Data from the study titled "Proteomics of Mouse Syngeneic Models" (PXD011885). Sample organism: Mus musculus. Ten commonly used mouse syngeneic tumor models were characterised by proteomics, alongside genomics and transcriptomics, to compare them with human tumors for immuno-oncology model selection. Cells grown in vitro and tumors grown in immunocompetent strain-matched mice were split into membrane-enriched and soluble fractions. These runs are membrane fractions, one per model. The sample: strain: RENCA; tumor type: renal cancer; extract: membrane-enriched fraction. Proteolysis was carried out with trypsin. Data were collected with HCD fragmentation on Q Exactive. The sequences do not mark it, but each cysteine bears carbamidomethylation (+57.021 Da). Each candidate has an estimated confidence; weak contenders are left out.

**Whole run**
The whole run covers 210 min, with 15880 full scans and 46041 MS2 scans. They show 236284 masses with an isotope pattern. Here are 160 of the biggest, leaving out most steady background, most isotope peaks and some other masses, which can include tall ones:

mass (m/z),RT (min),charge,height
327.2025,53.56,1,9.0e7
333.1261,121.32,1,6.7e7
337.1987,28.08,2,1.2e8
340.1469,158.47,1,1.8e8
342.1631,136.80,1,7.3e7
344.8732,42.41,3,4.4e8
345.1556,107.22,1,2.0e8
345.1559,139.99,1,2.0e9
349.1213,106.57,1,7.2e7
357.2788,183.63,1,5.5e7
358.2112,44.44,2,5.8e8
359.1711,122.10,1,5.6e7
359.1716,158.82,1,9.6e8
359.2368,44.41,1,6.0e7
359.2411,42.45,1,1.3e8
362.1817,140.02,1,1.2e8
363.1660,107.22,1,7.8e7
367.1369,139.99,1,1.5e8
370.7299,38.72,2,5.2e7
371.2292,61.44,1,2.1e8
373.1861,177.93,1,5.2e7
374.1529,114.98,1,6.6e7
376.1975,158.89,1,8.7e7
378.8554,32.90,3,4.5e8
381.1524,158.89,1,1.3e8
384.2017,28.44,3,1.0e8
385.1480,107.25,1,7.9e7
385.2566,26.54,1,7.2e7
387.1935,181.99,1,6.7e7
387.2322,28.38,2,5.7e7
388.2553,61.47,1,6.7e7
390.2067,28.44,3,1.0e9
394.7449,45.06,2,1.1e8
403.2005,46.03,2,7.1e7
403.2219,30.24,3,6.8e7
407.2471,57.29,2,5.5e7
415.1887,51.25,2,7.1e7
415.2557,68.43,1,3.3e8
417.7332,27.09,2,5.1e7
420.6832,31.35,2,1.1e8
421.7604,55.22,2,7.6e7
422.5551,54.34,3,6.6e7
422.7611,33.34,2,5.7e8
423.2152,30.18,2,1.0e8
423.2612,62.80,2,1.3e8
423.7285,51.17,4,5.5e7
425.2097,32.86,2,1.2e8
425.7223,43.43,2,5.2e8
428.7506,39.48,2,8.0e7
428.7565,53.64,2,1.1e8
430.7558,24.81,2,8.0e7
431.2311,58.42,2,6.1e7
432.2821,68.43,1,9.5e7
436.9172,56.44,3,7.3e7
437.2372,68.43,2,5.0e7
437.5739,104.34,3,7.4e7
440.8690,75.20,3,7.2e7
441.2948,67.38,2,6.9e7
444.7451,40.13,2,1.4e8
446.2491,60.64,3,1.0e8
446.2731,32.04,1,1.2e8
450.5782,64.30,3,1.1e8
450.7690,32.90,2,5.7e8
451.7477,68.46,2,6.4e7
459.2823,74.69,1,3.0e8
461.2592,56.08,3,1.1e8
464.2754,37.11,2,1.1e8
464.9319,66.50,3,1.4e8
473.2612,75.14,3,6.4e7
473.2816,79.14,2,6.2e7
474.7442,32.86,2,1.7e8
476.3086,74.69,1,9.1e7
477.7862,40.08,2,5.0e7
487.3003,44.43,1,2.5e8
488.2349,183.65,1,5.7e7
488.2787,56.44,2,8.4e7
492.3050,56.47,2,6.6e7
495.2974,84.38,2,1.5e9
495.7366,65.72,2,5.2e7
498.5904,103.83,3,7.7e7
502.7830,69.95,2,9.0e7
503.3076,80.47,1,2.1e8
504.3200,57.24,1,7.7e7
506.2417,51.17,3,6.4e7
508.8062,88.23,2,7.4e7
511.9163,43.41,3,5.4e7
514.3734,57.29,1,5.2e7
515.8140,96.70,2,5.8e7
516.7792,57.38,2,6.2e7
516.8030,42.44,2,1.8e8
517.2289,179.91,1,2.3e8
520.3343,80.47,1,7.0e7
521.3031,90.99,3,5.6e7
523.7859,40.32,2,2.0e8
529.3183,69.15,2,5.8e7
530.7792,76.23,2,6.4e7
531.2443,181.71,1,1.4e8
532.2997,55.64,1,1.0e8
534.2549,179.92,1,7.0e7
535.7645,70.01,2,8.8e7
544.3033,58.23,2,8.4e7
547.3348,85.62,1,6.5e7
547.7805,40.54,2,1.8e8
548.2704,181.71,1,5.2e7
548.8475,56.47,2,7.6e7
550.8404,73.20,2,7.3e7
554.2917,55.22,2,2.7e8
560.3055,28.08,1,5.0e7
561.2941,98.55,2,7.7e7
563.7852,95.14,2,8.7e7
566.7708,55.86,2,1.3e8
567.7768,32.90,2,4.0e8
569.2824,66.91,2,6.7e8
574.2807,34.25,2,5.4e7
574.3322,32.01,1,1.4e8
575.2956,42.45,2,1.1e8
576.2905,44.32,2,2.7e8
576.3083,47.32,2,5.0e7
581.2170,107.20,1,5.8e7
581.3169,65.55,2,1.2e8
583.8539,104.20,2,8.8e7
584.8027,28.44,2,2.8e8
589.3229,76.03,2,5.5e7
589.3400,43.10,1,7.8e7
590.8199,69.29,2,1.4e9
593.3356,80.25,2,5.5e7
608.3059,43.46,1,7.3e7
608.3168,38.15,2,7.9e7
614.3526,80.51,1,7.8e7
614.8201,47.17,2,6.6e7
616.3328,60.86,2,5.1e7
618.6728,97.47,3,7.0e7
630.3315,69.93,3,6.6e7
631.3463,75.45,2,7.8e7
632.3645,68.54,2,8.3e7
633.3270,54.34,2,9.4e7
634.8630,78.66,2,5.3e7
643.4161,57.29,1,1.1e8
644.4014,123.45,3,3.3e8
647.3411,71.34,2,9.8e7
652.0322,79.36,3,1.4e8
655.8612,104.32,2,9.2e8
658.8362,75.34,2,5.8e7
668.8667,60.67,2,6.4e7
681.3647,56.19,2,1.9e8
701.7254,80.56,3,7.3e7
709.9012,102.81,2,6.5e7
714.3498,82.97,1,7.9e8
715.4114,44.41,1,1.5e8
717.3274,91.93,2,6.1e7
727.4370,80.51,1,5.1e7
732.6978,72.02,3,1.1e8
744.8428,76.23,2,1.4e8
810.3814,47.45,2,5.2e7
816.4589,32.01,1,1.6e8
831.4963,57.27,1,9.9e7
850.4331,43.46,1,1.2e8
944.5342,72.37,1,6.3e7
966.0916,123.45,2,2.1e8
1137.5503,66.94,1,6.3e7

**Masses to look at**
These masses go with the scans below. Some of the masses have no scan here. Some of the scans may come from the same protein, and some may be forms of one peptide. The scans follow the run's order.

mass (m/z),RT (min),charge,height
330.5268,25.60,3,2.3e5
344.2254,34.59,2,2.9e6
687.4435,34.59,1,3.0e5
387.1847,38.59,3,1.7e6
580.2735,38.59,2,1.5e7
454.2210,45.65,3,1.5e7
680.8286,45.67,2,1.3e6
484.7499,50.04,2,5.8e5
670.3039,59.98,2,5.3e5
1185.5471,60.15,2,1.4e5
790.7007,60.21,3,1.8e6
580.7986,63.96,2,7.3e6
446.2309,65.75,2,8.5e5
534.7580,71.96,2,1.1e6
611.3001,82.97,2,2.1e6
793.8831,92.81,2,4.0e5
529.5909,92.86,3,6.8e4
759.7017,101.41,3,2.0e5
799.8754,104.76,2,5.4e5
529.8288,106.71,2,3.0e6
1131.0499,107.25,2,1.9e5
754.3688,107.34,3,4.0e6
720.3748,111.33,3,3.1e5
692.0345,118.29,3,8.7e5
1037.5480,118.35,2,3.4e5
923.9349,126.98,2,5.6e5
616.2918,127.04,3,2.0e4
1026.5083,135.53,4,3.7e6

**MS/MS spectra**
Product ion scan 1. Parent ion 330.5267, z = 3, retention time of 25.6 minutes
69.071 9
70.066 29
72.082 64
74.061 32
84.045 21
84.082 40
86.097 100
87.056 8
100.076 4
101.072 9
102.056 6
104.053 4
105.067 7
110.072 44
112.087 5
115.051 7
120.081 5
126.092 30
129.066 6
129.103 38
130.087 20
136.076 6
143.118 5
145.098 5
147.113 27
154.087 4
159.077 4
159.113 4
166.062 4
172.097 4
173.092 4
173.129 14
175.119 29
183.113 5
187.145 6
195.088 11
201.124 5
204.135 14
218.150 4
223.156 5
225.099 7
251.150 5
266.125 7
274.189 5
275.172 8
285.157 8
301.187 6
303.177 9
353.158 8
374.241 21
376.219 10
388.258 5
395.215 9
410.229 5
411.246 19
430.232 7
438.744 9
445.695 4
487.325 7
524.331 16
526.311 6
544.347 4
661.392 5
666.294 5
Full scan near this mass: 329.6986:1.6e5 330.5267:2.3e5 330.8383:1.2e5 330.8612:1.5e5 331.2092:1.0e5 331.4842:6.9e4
Ion assignments: 175.119 y1 +R, 274.189 y2 +V, 411.246 y3 +H, 524.331 y4 +I, 661.392 y5 +H, 438.744 y7²⁺ +TN, 430.232 y7-NH3²⁺, 187.145 a2, 301.187 a3, 353.158 internal TNH, 72.082 imm. V, 74.061 imm. T, 86.097 imm. L/I, 87.056 imm. N, 110.072 imm. H, 112.087 imm. R-NH3
ID: ITNHIHVR - 0.90; or KMWGVLQK - 0.10
More than one peptide fits the precursor and some of the fragments.

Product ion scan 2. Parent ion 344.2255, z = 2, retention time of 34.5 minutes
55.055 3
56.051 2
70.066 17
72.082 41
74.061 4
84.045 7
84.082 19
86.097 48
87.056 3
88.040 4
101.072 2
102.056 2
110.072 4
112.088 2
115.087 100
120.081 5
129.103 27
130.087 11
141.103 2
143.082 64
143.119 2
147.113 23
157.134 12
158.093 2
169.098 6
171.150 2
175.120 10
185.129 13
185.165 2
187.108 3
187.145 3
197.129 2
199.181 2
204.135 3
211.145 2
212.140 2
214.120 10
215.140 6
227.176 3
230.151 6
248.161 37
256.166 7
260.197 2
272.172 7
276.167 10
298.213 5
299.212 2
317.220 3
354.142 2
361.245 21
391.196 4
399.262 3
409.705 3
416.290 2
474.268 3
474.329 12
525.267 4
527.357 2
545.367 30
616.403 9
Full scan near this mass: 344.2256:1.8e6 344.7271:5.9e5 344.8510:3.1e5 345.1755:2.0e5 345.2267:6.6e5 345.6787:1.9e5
Ion assignments: 147.113 y1 +K, 248.161 y2 +T, 361.245 y3 +L, 474.329 y4 +L, 545.367 y5 +A, 616.403 y6 +A, 143.082 b2 +AA, 214.120 b3 +A, 129.103 y1-H2O, 130.087 y1-NH3, 230.151 y2-H2O, 527.357 y5-H2O, 115.087 a2, 157.134 internal AL-CO, 185.129 internal AL, 187.145 internal LT-CO, 197.129 internal LT-H2O, 199.181 internal LL-CO, 215.140 internal LT, 227.176 internal LL, 256.166 internal AAL, 298.213 internal ALL, 399.262 internal ALLT, 74.061 imm. T, 84.082 imm. K-NH3, 86.097 imm. L/I
ID: AAALLTK - 0.99
Protein: UBX domain-containing protein 4 (Ubxn4, Q8VCH8)

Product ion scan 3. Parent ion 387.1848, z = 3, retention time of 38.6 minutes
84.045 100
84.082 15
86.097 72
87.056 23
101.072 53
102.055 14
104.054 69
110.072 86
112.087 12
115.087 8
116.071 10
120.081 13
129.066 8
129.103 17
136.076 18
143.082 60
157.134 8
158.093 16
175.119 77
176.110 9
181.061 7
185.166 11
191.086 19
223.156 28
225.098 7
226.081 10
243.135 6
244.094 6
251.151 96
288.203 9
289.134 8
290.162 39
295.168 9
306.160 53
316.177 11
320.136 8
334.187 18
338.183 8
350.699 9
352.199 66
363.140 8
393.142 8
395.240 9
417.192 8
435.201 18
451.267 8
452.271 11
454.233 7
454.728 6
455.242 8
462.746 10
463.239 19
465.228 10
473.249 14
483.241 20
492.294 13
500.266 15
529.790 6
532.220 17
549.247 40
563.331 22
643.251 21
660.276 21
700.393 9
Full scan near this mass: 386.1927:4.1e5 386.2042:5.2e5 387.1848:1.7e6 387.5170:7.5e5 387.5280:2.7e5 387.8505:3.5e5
Ion assignments: 175.119 y1 +R, 306.160 y2 +M, 435.201 y3 +E, 549.247 y4 +N, 251.151 b2 +HL, 352.199 b3 +T, 483.241 b4 +M, 158.093 y1-NH3, 289.134 y2-NH3, 417.192 y3-H2O, 532.220 y4-NH3, 660.276 y5-NH3, 334.187 b3-H2O, 465.228 b4-H2O, 223.156 a2, 455.242 a4, 226.081 internal NE-H2O, 244.094 internal NE, 84.045 imm. E-H2O, 86.097 imm. L/I, 87.056 imm. N, 101.072 imm. Q, 102.055 imm. E, 104.054 imm. M, 110.072 imm. H, 112.087 imm. R-NH3
ID: HLTMQNEMR - 0.99
Protein: Plasminogen receptor (KT) (Plgrkt, Q9D3P8)

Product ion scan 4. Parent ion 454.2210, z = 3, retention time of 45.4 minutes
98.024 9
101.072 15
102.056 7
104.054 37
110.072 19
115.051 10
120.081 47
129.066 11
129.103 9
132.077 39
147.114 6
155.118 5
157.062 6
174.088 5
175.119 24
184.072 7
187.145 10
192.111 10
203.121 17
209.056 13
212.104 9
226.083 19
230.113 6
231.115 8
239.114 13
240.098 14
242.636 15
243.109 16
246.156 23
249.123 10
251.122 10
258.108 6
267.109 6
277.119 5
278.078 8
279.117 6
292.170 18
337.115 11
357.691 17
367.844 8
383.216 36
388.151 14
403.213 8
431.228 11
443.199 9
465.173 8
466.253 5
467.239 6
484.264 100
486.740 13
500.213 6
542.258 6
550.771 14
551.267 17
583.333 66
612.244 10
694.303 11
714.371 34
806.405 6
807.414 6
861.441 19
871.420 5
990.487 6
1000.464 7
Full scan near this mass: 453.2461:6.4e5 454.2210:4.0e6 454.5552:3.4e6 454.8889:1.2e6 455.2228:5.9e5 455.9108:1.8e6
Ion assignments: 175.119 y1 +R, 246.156 y2 +A, 383.216 y3 +H, 192.111 y3²⁺, 484.264 y4 +T, 242.636 y4²⁺, 583.333 y5 +V, 292.170 y5²⁺, 714.371 y6 +M, 357.691 y6²⁺, 861.441 y7 +F, 431.228 y7²⁺, 990.487 y8 +E, 243.109 b2 +NQ, 500.213 b4 +QE, 466.253 y4-H2O, 467.239 y4-NH3, 486.740 y8-H2O²⁺, 550.771 y9-H2O²⁺, 551.267 y9-NH3²⁺, 226.083 b2-NH3, 203.121 internal MV-CO, 230.113 internal QE-CO, 231.115 internal MV, 239.114 internal TH, 240.098 internal QE-H2O, 249.123 internal EF-CO, 251.122 internal FM-CO, 258.108 internal QE, 277.119 internal EF, 279.117 internal FM, 101.072 imm. Q, 102.056 imm. E, 104.054 imm. M, 110.072 imm. H, 120.081 imm. F
ID: NQQEFMVTHAR - 0.99
Protein: Plasminogen receptor (KT) (Plgrkt, Q9D3P8)

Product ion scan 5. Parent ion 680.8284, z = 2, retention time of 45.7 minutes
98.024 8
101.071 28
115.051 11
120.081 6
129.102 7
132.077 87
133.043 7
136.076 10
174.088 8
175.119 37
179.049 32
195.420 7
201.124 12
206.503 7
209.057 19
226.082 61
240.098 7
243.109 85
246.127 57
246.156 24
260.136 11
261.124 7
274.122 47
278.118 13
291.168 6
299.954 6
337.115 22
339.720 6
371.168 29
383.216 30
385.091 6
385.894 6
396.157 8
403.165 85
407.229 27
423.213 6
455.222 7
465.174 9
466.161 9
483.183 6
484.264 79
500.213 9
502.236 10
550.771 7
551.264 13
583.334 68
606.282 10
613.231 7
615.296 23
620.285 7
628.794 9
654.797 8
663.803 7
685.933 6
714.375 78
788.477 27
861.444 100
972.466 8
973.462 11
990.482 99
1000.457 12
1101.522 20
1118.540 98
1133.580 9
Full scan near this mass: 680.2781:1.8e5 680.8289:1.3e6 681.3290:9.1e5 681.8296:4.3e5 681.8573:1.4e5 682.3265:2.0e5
Same neutral mass as scan 4, at another charge and at about the same time. The peaks in common include that scan's y1, y2, y3, y4, y5, y6, y7 and y8.
Ion assignments: 175.119 y1 +R, 246.156 y2 +A, 383.216 y3 +H, 484.264 y4 +T, 583.334 y5 +V, 714.375 y6 +M, 861.444 y7 +F, 990.482 y8 +E, 1118.540 y9 +Q, 243.109 b2 +NQ, 371.168 b3 +Q, 500.213 b4 +E, 972.466 y8-H2O, 973.462 y8-NH3, 1101.522 y9-NH3, 550.771 y9-H2O²⁺, 551.264 y9-NH3²⁺, 615.296 y10-NH3²⁺, 226.082 b2-NH3, 483.183 b4-NH3, 201.124 internal VT, 101.071 imm. Q, 120.081 imm. F
ID: NQQEFMVTHAR - 0.99
Protein: Plasminogen receptor (KT) (Plgrkt, Q9D3P8)

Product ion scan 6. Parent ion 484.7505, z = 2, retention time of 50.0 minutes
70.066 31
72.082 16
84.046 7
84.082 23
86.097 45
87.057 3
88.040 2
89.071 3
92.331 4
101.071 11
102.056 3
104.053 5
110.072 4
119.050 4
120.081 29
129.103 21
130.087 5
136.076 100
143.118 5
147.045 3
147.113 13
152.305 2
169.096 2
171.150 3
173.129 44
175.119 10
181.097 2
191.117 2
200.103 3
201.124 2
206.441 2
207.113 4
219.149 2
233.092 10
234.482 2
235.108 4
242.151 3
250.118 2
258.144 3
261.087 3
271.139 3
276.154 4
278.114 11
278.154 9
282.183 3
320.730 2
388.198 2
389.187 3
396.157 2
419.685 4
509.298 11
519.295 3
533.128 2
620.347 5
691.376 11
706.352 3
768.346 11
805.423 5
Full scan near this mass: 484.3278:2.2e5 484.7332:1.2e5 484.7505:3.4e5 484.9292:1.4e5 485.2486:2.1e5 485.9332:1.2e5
Ion assignments: 147.113 y1 +K, 278.154 y2 +M, 519.295 y4 +LQ, 620.347 y5 +T, 691.376 y6 +A, 805.423 y7 +N, 278.114 b2 +YN, 129.103 y1-H2O, 130.087 y1-NH3, 388.198 y3-H2O, 389.187 y3-NH3, 261.087 b2-NH3, 250.118 a2, 242.151 internal LQ, 84.046 imm. Q-NH3, 84.082 imm. K-NH3, 86.097 imm. L/I, 87.057 imm. N, 101.071 imm. Q, 104.053 imm. M, 136.076 imm. Y
ID: YNATLQMK - 0.99
Protein: Rho-related GTP-binding protein RhoD (Rhod, P97348)

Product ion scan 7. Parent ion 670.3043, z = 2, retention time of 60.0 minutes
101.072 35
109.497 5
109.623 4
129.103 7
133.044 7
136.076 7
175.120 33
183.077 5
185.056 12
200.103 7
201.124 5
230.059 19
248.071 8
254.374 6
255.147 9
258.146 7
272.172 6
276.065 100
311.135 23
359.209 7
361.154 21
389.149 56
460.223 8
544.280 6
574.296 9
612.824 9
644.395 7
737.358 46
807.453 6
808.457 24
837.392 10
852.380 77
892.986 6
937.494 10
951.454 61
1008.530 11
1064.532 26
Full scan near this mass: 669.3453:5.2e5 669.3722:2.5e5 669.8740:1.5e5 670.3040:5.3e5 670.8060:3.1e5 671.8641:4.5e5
Ion assignments: 175.120 y1 +R, 272.172 y2 +P, 574.296 y5 +SQS, 737.358 y6 +Y, 852.380 y7 +D, 951.454 y8 +V, 1064.532 y9 +I, 276.065 b2 +CD, 389.149 b3 +I, 255.147 y2-NH3, 133.044 a1, 248.071 a2, 361.154 a3, 101.072 imm. Q, 136.076 imm. Y
ID: CDIVDYSQSPR - 0.99
Protein: Very long chain fatty acid elongase 7 (Elovl7, Q9D2Y9)

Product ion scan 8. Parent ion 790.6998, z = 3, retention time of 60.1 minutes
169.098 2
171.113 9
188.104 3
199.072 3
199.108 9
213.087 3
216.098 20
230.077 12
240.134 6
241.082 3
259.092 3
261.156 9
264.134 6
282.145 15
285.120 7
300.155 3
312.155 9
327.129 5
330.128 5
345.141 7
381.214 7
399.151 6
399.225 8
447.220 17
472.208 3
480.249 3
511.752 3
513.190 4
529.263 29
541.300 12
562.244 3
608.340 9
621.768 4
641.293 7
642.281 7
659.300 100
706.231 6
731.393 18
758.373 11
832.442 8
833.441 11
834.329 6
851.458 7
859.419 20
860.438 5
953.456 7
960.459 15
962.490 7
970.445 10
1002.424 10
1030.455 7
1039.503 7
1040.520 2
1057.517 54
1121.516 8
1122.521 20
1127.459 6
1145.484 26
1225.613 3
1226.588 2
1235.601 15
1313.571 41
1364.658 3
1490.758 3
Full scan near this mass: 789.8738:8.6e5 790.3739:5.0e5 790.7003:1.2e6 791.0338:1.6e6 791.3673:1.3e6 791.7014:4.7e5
Ion assignments: 261.156 y2 +NK, 447.220 y4 +GE, 562.244 y5 +D, 659.300 y6 +P, 758.373 y7 +V, 859.419 y8 +T, 960.459 y9 +T, 1057.517 y10 +P, 529.263 y10²⁺, 1225.613 y12 +PA, 230.077 b3 +GGD, 706.231 b7, 834.329 b8 +K, 1030.455 b10 +PV, 1145.484 b11 +D, 621.768 b12²⁺ +P, 1313.571 b13 +A, 641.293 y6-H2O, 642.281 y6-NH3, 1039.503 y10-H2O, 953.456 y18-NH3²⁺, 1127.459 b11-H2O, 169.098 internal PA, 171.113 internal PT-CO, 199.108 internal PT, 213.087 internal DP, 241.082 internal EE-H2O, 259.092 internal EE, 282.145 internal PTT-H2O, 300.155 internal PTT, 312.155 internal PVD, 399.151 internal PDGE, 399.225 internal PTTV, 480.249 internal PVDPA
ID: GGDMSEEKPVDPAPTTVPDGENK - 0.99
Protein: Thioredoxin-related transmembrane protein 2 (Tmx2, Q9D710)
Probable co-eluting peptide: NTELCETPATSDIK (2+), giving 216.098 b2, 345.141 b3, 731.393 y7, 832.442 y8, 1121.516 y10

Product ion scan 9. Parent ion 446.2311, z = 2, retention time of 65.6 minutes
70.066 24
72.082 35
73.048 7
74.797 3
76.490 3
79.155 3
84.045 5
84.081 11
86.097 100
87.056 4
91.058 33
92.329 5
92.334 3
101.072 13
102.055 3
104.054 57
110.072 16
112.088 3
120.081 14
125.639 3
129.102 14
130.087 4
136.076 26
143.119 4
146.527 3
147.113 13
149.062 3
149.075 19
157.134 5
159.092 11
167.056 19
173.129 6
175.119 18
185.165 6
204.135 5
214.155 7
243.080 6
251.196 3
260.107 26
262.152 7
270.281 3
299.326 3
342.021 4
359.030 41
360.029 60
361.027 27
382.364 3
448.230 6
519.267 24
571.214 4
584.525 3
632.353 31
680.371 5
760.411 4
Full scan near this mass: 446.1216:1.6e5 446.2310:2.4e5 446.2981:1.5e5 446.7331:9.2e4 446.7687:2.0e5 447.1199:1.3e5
Ion assignments: 175.119 y1 +R, 262.152 y2 +S, 448.230 y3 +W, 519.267 y4 +A, 632.353 y5 +I, 760.411 y6 +Q, 260.107 b2 +MQ, 243.080 b2-NH3, 84.045 imm. Q-NH3, 86.097 imm. L/I, 101.072 imm. Q, 104.054 imm. M, 112.088 imm. R-NH3, 159.092 imm. W
ID: MQIAWSR - 0.99
Protein: Plasminogen receptor (KT) (Plgrkt, Q9D3P8)

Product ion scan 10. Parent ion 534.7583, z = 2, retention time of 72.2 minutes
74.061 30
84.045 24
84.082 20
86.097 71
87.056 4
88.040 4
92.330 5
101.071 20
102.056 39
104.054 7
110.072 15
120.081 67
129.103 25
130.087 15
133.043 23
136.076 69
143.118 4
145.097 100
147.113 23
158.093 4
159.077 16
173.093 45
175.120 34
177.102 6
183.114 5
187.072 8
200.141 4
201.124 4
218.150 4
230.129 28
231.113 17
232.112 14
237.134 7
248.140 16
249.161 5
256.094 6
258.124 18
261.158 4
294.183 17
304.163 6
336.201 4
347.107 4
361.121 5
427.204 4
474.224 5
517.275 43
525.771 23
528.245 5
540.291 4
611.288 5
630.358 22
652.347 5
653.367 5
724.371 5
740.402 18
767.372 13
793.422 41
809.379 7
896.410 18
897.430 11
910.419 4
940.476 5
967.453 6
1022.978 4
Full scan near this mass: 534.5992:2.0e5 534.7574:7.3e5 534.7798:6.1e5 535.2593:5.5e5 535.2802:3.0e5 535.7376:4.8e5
Ion assignments: 147.113 y1 +K, 294.183 y2 +F, 261.158 y4²⁺ +NL, 652.347 y5 +M, 767.372 y6 +D, 896.410 y7 +E, 967.453 y8 +A, 173.093 b2 +TA, 129.103 y1-H2O, 130.087 y1-NH3, 74.061 a1, 145.097 a2, 84.045 imm. E-H2O, 84.082 imm. K-NH3, 86.097 imm. L/I, 87.056 imm. N, 88.040 imm. D, 102.056 imm. E, 104.054 imm. M, 120.081 imm. F
ID: TAEDMNLFK - 0.99
Protein: Acyl-CoA 6-desaturase (Fads2, Q9Z0R9)

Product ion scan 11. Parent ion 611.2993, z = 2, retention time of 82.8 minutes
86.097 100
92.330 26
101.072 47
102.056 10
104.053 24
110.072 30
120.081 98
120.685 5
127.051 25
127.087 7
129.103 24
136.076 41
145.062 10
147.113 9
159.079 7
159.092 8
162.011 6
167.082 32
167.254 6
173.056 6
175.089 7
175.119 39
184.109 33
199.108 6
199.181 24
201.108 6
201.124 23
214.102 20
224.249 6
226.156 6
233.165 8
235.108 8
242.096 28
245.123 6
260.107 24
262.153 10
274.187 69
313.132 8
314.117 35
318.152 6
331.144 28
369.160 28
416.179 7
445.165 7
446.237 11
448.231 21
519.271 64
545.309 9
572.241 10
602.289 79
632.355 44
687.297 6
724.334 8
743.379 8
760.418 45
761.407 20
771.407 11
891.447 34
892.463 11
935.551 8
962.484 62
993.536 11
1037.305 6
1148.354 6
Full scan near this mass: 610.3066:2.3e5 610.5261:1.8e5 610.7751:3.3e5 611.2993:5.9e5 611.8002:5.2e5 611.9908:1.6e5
Against scan 9, the neutral mass is about 330.14 Da heavier. The peaks in common include scan 9's y1, y2, y3, y4, y5 and y6.
Ion assignments: 175.119 y1 +R, 262.153 y2 +S, 448.231 y3 +W, 519.271 y4 +A, 632.355 y5 +I, 760.418 y6 +Q, 891.447 y7 +M, 446.237 y7²⁺, 962.484 y8 +A, 260.107 b2 +QM, 331.144 b3 +A, 245.123 y2-NH3, 743.379 y6-NH3, 242.096 b2-H2O, 313.132 b3-H2O, 314.117 b3-NH3, 445.165 b4-NH3, 572.241 b5-H2O, 101.072 a1, 602.289 p-H2O²⁺, 86.097 imm. L/I, 104.053 imm. M, 159.092 imm. W
ID: QMAMQIAWSR - 0.99
Protein: Plasminogen receptor (KT) (Plgrkt, Q9D3P8)

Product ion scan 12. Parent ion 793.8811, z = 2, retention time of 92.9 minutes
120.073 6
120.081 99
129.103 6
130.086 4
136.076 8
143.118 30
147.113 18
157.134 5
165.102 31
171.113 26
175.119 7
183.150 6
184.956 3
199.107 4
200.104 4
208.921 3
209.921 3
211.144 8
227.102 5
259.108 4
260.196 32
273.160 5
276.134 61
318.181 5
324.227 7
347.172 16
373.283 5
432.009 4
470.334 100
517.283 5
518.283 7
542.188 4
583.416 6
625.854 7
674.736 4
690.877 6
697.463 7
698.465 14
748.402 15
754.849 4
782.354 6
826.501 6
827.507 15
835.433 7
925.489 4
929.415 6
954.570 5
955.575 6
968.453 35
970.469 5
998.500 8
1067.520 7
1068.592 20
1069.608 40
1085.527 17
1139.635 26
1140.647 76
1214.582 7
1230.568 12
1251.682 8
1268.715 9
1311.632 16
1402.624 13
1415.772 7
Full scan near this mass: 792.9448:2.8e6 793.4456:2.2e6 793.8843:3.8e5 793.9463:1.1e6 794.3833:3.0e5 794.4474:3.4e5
Ion assignments: 175.119 y1 +R, 748.402 y6, 835.433 y7 +S, 998.500 y8 +Y, 1085.527 y9 +S, 1214.582 y10 +E, 1311.632 y11 +P, 276.134 b3 +GAF, 1067.520 y9-H2O, 120.081 imm. F, 136.076 imm. Y
ID: GAFPESYSPTVFER - 0.99
Protein: Rho-related GTP-binding protein RhoD (Rhod, P97348)

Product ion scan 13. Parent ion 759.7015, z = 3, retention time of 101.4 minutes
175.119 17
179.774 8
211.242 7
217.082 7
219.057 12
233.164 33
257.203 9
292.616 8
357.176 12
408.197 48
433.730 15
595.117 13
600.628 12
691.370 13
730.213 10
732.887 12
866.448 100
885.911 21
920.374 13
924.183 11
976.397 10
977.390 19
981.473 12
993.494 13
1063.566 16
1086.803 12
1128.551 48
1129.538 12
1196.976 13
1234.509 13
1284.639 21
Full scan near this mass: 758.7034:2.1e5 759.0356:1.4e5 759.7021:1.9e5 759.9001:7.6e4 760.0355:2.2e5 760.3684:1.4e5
Ion assignments: 175.119 y1 +R, 866.448 y7, 433.730 y7²⁺, 981.473 y8 +D, 1128.551 y9 +F, 1284.639 y11 +GV, 885.911 y16²⁺, 408.197 b3 +FIM[+15.9949], 233.164 a2
ID: FIM[+15.9949]VPSGNMGVFDPTEIHNR - 0.90
Protein: Protein cornichon homolog 4 (Cnih4, Q9CX13)

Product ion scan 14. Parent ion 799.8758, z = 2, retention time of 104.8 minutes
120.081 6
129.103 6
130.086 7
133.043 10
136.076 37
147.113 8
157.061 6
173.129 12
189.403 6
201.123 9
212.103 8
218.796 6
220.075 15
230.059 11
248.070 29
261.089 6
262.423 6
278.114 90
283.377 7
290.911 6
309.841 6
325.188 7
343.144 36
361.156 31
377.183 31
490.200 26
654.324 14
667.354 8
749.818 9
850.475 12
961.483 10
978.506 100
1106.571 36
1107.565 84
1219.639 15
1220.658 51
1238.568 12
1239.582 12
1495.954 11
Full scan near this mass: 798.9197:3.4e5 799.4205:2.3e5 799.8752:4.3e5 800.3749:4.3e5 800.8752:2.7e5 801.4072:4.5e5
Ion assignments: 147.113 y1 +K, 654.324 y5, 978.506 y8 +PNI, 248.070 b2 +CS, 361.156 b3 +I, 490.200 b4 +E, 129.103 y1-H2O, 130.086 y1-NH3, 961.483 y8-NH3, 230.059 b2-H2O, 343.144 b3-H2O, 133.043 a1, 220.075 a2, 173.129 internal SI-CO, 201.123 internal SI, 212.103 internal PN, 261.089 internal EM, 325.188 internal PNI, 136.076 imm. Y
ID: CSIEMPNISYAWK - 0.99
Protein: Nucleolar RNA helicase 2 (Ddx21, Q9JIK5)

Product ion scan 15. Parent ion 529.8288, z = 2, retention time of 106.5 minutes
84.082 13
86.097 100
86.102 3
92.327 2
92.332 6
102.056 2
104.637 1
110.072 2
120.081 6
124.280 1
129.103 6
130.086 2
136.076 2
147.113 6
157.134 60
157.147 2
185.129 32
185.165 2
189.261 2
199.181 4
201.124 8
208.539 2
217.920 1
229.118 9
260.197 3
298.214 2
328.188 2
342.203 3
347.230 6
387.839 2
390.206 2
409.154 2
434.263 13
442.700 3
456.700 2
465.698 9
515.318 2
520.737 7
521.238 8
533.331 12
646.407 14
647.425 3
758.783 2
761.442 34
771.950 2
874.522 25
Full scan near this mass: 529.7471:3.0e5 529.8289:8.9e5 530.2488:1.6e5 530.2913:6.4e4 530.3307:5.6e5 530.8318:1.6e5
Ion assignments: 147.113 y1 +K, 260.197 y2 +L, 347.230 y3 +S, 434.263 y4 +S, 533.331 y5 +V, 761.442 y7 +DI, 874.522 y8 +I, 185.129 b2 +AL, 298.214 b3 +I, 129.103 y1-H2O, 130.086 y1-NH3, 515.318 y5-H2O, 157.134 a2, 201.124 internal SL, 229.118 internal ID, 328.188 internal DIV, 342.203 internal LID, 84.082 imm. K-NH3, 86.097 imm. L/I
ID: ALIDIVSSLK - 0.99
Protein: Acyl-CoA 6-desaturase (Fads2, Q9Z0R9)

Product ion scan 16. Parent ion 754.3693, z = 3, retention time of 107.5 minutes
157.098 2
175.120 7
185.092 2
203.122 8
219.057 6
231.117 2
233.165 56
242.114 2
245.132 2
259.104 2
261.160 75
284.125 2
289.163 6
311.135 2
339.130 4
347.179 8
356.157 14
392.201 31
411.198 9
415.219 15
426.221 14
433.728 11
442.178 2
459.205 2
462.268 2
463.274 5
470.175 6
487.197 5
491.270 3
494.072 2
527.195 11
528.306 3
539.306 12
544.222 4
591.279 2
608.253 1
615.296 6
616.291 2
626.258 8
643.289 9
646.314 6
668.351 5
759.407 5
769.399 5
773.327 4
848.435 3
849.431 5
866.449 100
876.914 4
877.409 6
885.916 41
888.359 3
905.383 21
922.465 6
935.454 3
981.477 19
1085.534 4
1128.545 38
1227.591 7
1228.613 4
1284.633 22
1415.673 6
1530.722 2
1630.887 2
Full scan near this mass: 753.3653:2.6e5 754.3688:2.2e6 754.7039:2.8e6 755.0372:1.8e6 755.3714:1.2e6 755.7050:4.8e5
Relative to scan 13, this peptide measures about 16.00 Da lighter. Recurring here: scan 13's y1, y7, y7²⁺, y8, y9, y11 and y16²⁺. Shifted by that mass: scan 13's b3 to 392.201.
Ion assignments: 175.120 y1 +R, 289.163 y2 +N, 426.221 y3 +H, 539.306 y4 +I, 668.351 y5 +E, 769.399 y6 +T, 866.449 y7 +P, 433.728 y7²⁺, 981.477 y8 +D, 1128.545 y9 +F, 1284.633 y11 +GV, 1415.673 y12 +M, 885.916 y16²⁺, 935.454 y17²⁺ +V, 261.160 b2 +FI, 392.201 b3 +M, 491.270 b4 +V, 848.435 y7-H2O, 849.431 y7-NH3, 876.914 y16-H2O²⁺, 877.409 y16-NH3²⁺, 233.165 a2, 463.274 a4, 157.098 internal GV, 185.092 internal PS, 203.122 internal MV-CO, 231.117 internal MV, 242.114 internal PSG, 245.132 internal IM, 259.104 internal SGN, 356.157 internal PSGN, 487.197 internal PSGNM, 544.222 internal PSGNMG
ID: FIMVPSGNMGVFDPTEIHNR - 0.99
Protein: Protein cornichon homolog 4 (Cnih4, Q9CX13)

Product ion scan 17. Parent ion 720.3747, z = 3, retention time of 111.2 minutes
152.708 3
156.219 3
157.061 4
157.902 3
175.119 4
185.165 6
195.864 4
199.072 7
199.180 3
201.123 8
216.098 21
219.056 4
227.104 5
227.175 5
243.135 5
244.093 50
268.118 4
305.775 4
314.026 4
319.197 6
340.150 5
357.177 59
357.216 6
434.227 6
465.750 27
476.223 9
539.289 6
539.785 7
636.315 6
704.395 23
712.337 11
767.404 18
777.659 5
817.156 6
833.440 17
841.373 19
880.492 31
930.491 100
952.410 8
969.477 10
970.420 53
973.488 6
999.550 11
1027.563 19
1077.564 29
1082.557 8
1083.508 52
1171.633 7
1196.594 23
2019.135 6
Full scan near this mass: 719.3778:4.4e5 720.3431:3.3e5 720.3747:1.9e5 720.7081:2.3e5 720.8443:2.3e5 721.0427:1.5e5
Ion assignments: 175.119 y1 +R, 704.395 y6, 833.440 y7 +E, 930.491 y8 +P, 465.750 y8²⁺, 1077.564 y9 +F, 539.289 y9²⁺, 969.477 b9, 1082.557 b10 +L
ID: SDPRDPTSLLFPESELSIR - 0.90
Protein: Zinc transporter ZIP11 (Slc39a11, Q8BWY7)
Probable co-eluting peptide: NELLEEFMDTAK (2+), giving 244.093 b2, 319.197 y3, 357.177 b3, 434.227 y4, 712.337 y6, 970.420 y8, 1083.508 y9, 1196.594 y10

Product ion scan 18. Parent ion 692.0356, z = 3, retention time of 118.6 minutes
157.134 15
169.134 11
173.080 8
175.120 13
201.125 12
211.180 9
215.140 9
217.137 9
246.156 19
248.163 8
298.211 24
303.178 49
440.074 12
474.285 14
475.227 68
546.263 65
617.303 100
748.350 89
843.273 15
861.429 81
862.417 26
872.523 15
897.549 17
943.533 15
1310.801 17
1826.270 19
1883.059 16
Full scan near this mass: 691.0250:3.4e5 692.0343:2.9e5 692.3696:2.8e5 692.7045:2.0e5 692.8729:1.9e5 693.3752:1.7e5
Ion assignments: 175.120 y1 +R, 246.156 y2 +A, 303.178 y3 +G, 475.227 y5 +GD, 546.263 y6 +A, 617.303 y7 +A, 748.350 y8 +M, 861.429 y9 +L, 298.211 b3 +ALL, 897.549 b9, 157.134 a2, 215.140 internal LT
ID: ALLLTNTLGCGVLMAAGDGAR - 0.99
Protein: Mpv17-like protein 2 (Mpv17l2, Q8VIK2)

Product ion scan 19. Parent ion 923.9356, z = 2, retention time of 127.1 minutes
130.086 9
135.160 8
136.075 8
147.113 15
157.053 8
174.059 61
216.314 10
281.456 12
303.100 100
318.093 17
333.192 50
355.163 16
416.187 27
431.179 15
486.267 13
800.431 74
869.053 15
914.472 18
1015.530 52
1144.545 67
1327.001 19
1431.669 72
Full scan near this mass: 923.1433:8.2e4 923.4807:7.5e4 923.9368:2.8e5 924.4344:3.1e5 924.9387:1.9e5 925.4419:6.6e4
Ion assignments: 147.113 y1 +K, 333.192 y2 +W, 800.431 y6, 914.472 y7 +N, 1015.530 y8 +T, 1431.669 y12, 174.059 b1 +[+42.0106]-M, 303.100 b2 +E, 416.187 b3 +I, 130.086 y1-NH3, 318.093 internal SDD, 355.163 internal PEQ, 431.179 internal ISDD
ID: [+42.0106]-MEISDDVTNPEQLWK - 0.99
Protein: STEAP1 protein (Steap1, Q9CWR7)

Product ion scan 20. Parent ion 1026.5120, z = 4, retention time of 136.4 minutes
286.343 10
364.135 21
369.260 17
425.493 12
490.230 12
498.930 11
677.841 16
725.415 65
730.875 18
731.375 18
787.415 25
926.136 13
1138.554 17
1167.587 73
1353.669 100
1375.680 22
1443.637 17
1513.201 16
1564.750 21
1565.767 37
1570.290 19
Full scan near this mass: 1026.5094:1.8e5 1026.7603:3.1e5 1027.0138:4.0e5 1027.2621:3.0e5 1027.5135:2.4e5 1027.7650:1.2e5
Ion assignments: 364.135 y3 +TDE, 1375.680 y25²⁺, 369.260 b3 +RVL, 725.415 b6 +PCV, 1167.587 b10, 1353.669 b11 +W, 1564.750 b13 +PN, 490.230 internal FVQD
ID: RVLPCVPSEEWPNPPTLQEAGLSHTEVLFVQDLTDE - 0.60
Protein: FAS-associated factor 2 (Faf2, Q3TDN2), if the peptide is right

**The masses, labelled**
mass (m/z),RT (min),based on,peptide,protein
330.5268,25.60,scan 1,ITNHIHVR,-
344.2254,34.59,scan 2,AAALLTK,Ubxn4
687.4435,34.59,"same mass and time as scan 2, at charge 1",AAALLTK,Ubxn4
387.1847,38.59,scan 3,HLTMQNEMR,Plgrkt
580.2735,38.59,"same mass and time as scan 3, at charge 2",HLTMQNEMR,Plgrkt
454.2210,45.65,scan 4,NQQEFMVTHAR,Plgrkt
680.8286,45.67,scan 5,NQQEFMVTHAR,Plgrkt
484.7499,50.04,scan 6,YNATLQMK,Rhod
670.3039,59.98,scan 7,CDIVDYSQSPR,Elovl7
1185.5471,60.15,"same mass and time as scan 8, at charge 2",GGDMSEEKPVDPAPTTVPDGENK,Tmx2
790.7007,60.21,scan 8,GGDMSEEKPVDPAPTTVPDGENK,Tmx2
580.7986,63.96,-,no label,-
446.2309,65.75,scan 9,MQIAWSR,Plgrkt
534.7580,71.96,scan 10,TAEDMNLFK,Fads2
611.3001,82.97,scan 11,QMAMQIAWSR,Plgrkt
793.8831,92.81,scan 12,GAFPESYSPTVFER,Rhod
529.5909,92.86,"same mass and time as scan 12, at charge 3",GAFPESYSPTVFER,Rhod
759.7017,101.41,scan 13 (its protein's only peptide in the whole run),FIM[+15.9949]VPSGNMGVFDPTEIHNR,Cnih4 (rests on one peptide)
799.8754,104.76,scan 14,CSIEMPNISYAWK,Ddx21
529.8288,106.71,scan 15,ALIDIVSSLK,Fads2
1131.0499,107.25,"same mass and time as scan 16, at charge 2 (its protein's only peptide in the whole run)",FIMVPSGNMGVFDPTEIHNR,Cnih4 (rests on one peptide)
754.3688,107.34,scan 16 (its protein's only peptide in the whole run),FIMVPSGNMGVFDPTEIHNR,Cnih4 (rests on one peptide)
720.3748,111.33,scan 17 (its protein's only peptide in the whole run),SDPRDPTSLLFPESELSIR,Slc39a11 (rests on one peptide)
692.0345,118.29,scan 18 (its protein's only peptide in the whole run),ALLLTNTLGCGVLMAAGDGAR,Mpv17l2 (rests on one peptide)
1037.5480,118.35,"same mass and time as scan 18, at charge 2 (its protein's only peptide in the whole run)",ALLLTNTLGCGVLMAAGDGAR,Mpv17l2 (rests on one peptide)
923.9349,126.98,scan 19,[+42.0106]-MEISDDVTNPEQLWK,Steap1
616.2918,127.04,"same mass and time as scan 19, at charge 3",[+42.0106]-MEISDDVTNPEQLWK,Steap1
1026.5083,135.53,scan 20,RVLPCVPSEEWPNPPTLQEAGLSHTEVLFVQDLTDE (uncertain),"Faf2, if the peptide is right"

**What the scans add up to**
- Scans 3, 4, 5, 9 and 11: 4 peptides of Plasminogen receptor (KT) (Plgrkt, Q9D3P8). These scans cover residues 15-25, 31-39 and 42-51 of its 147 residues.
- Scans 6 and 12: 2 peptides of Rho-related GTP-binding protein RhoD (Rhod, P97348). These scans cover residues 40-61 of its 210 residues.
- Scans 10 and 15: 2 peptides of Acyl-CoA 6-desaturase (Fads2, Q9Z0R9). These scans cover residues 119-127 and 422-431 of its 444 residues.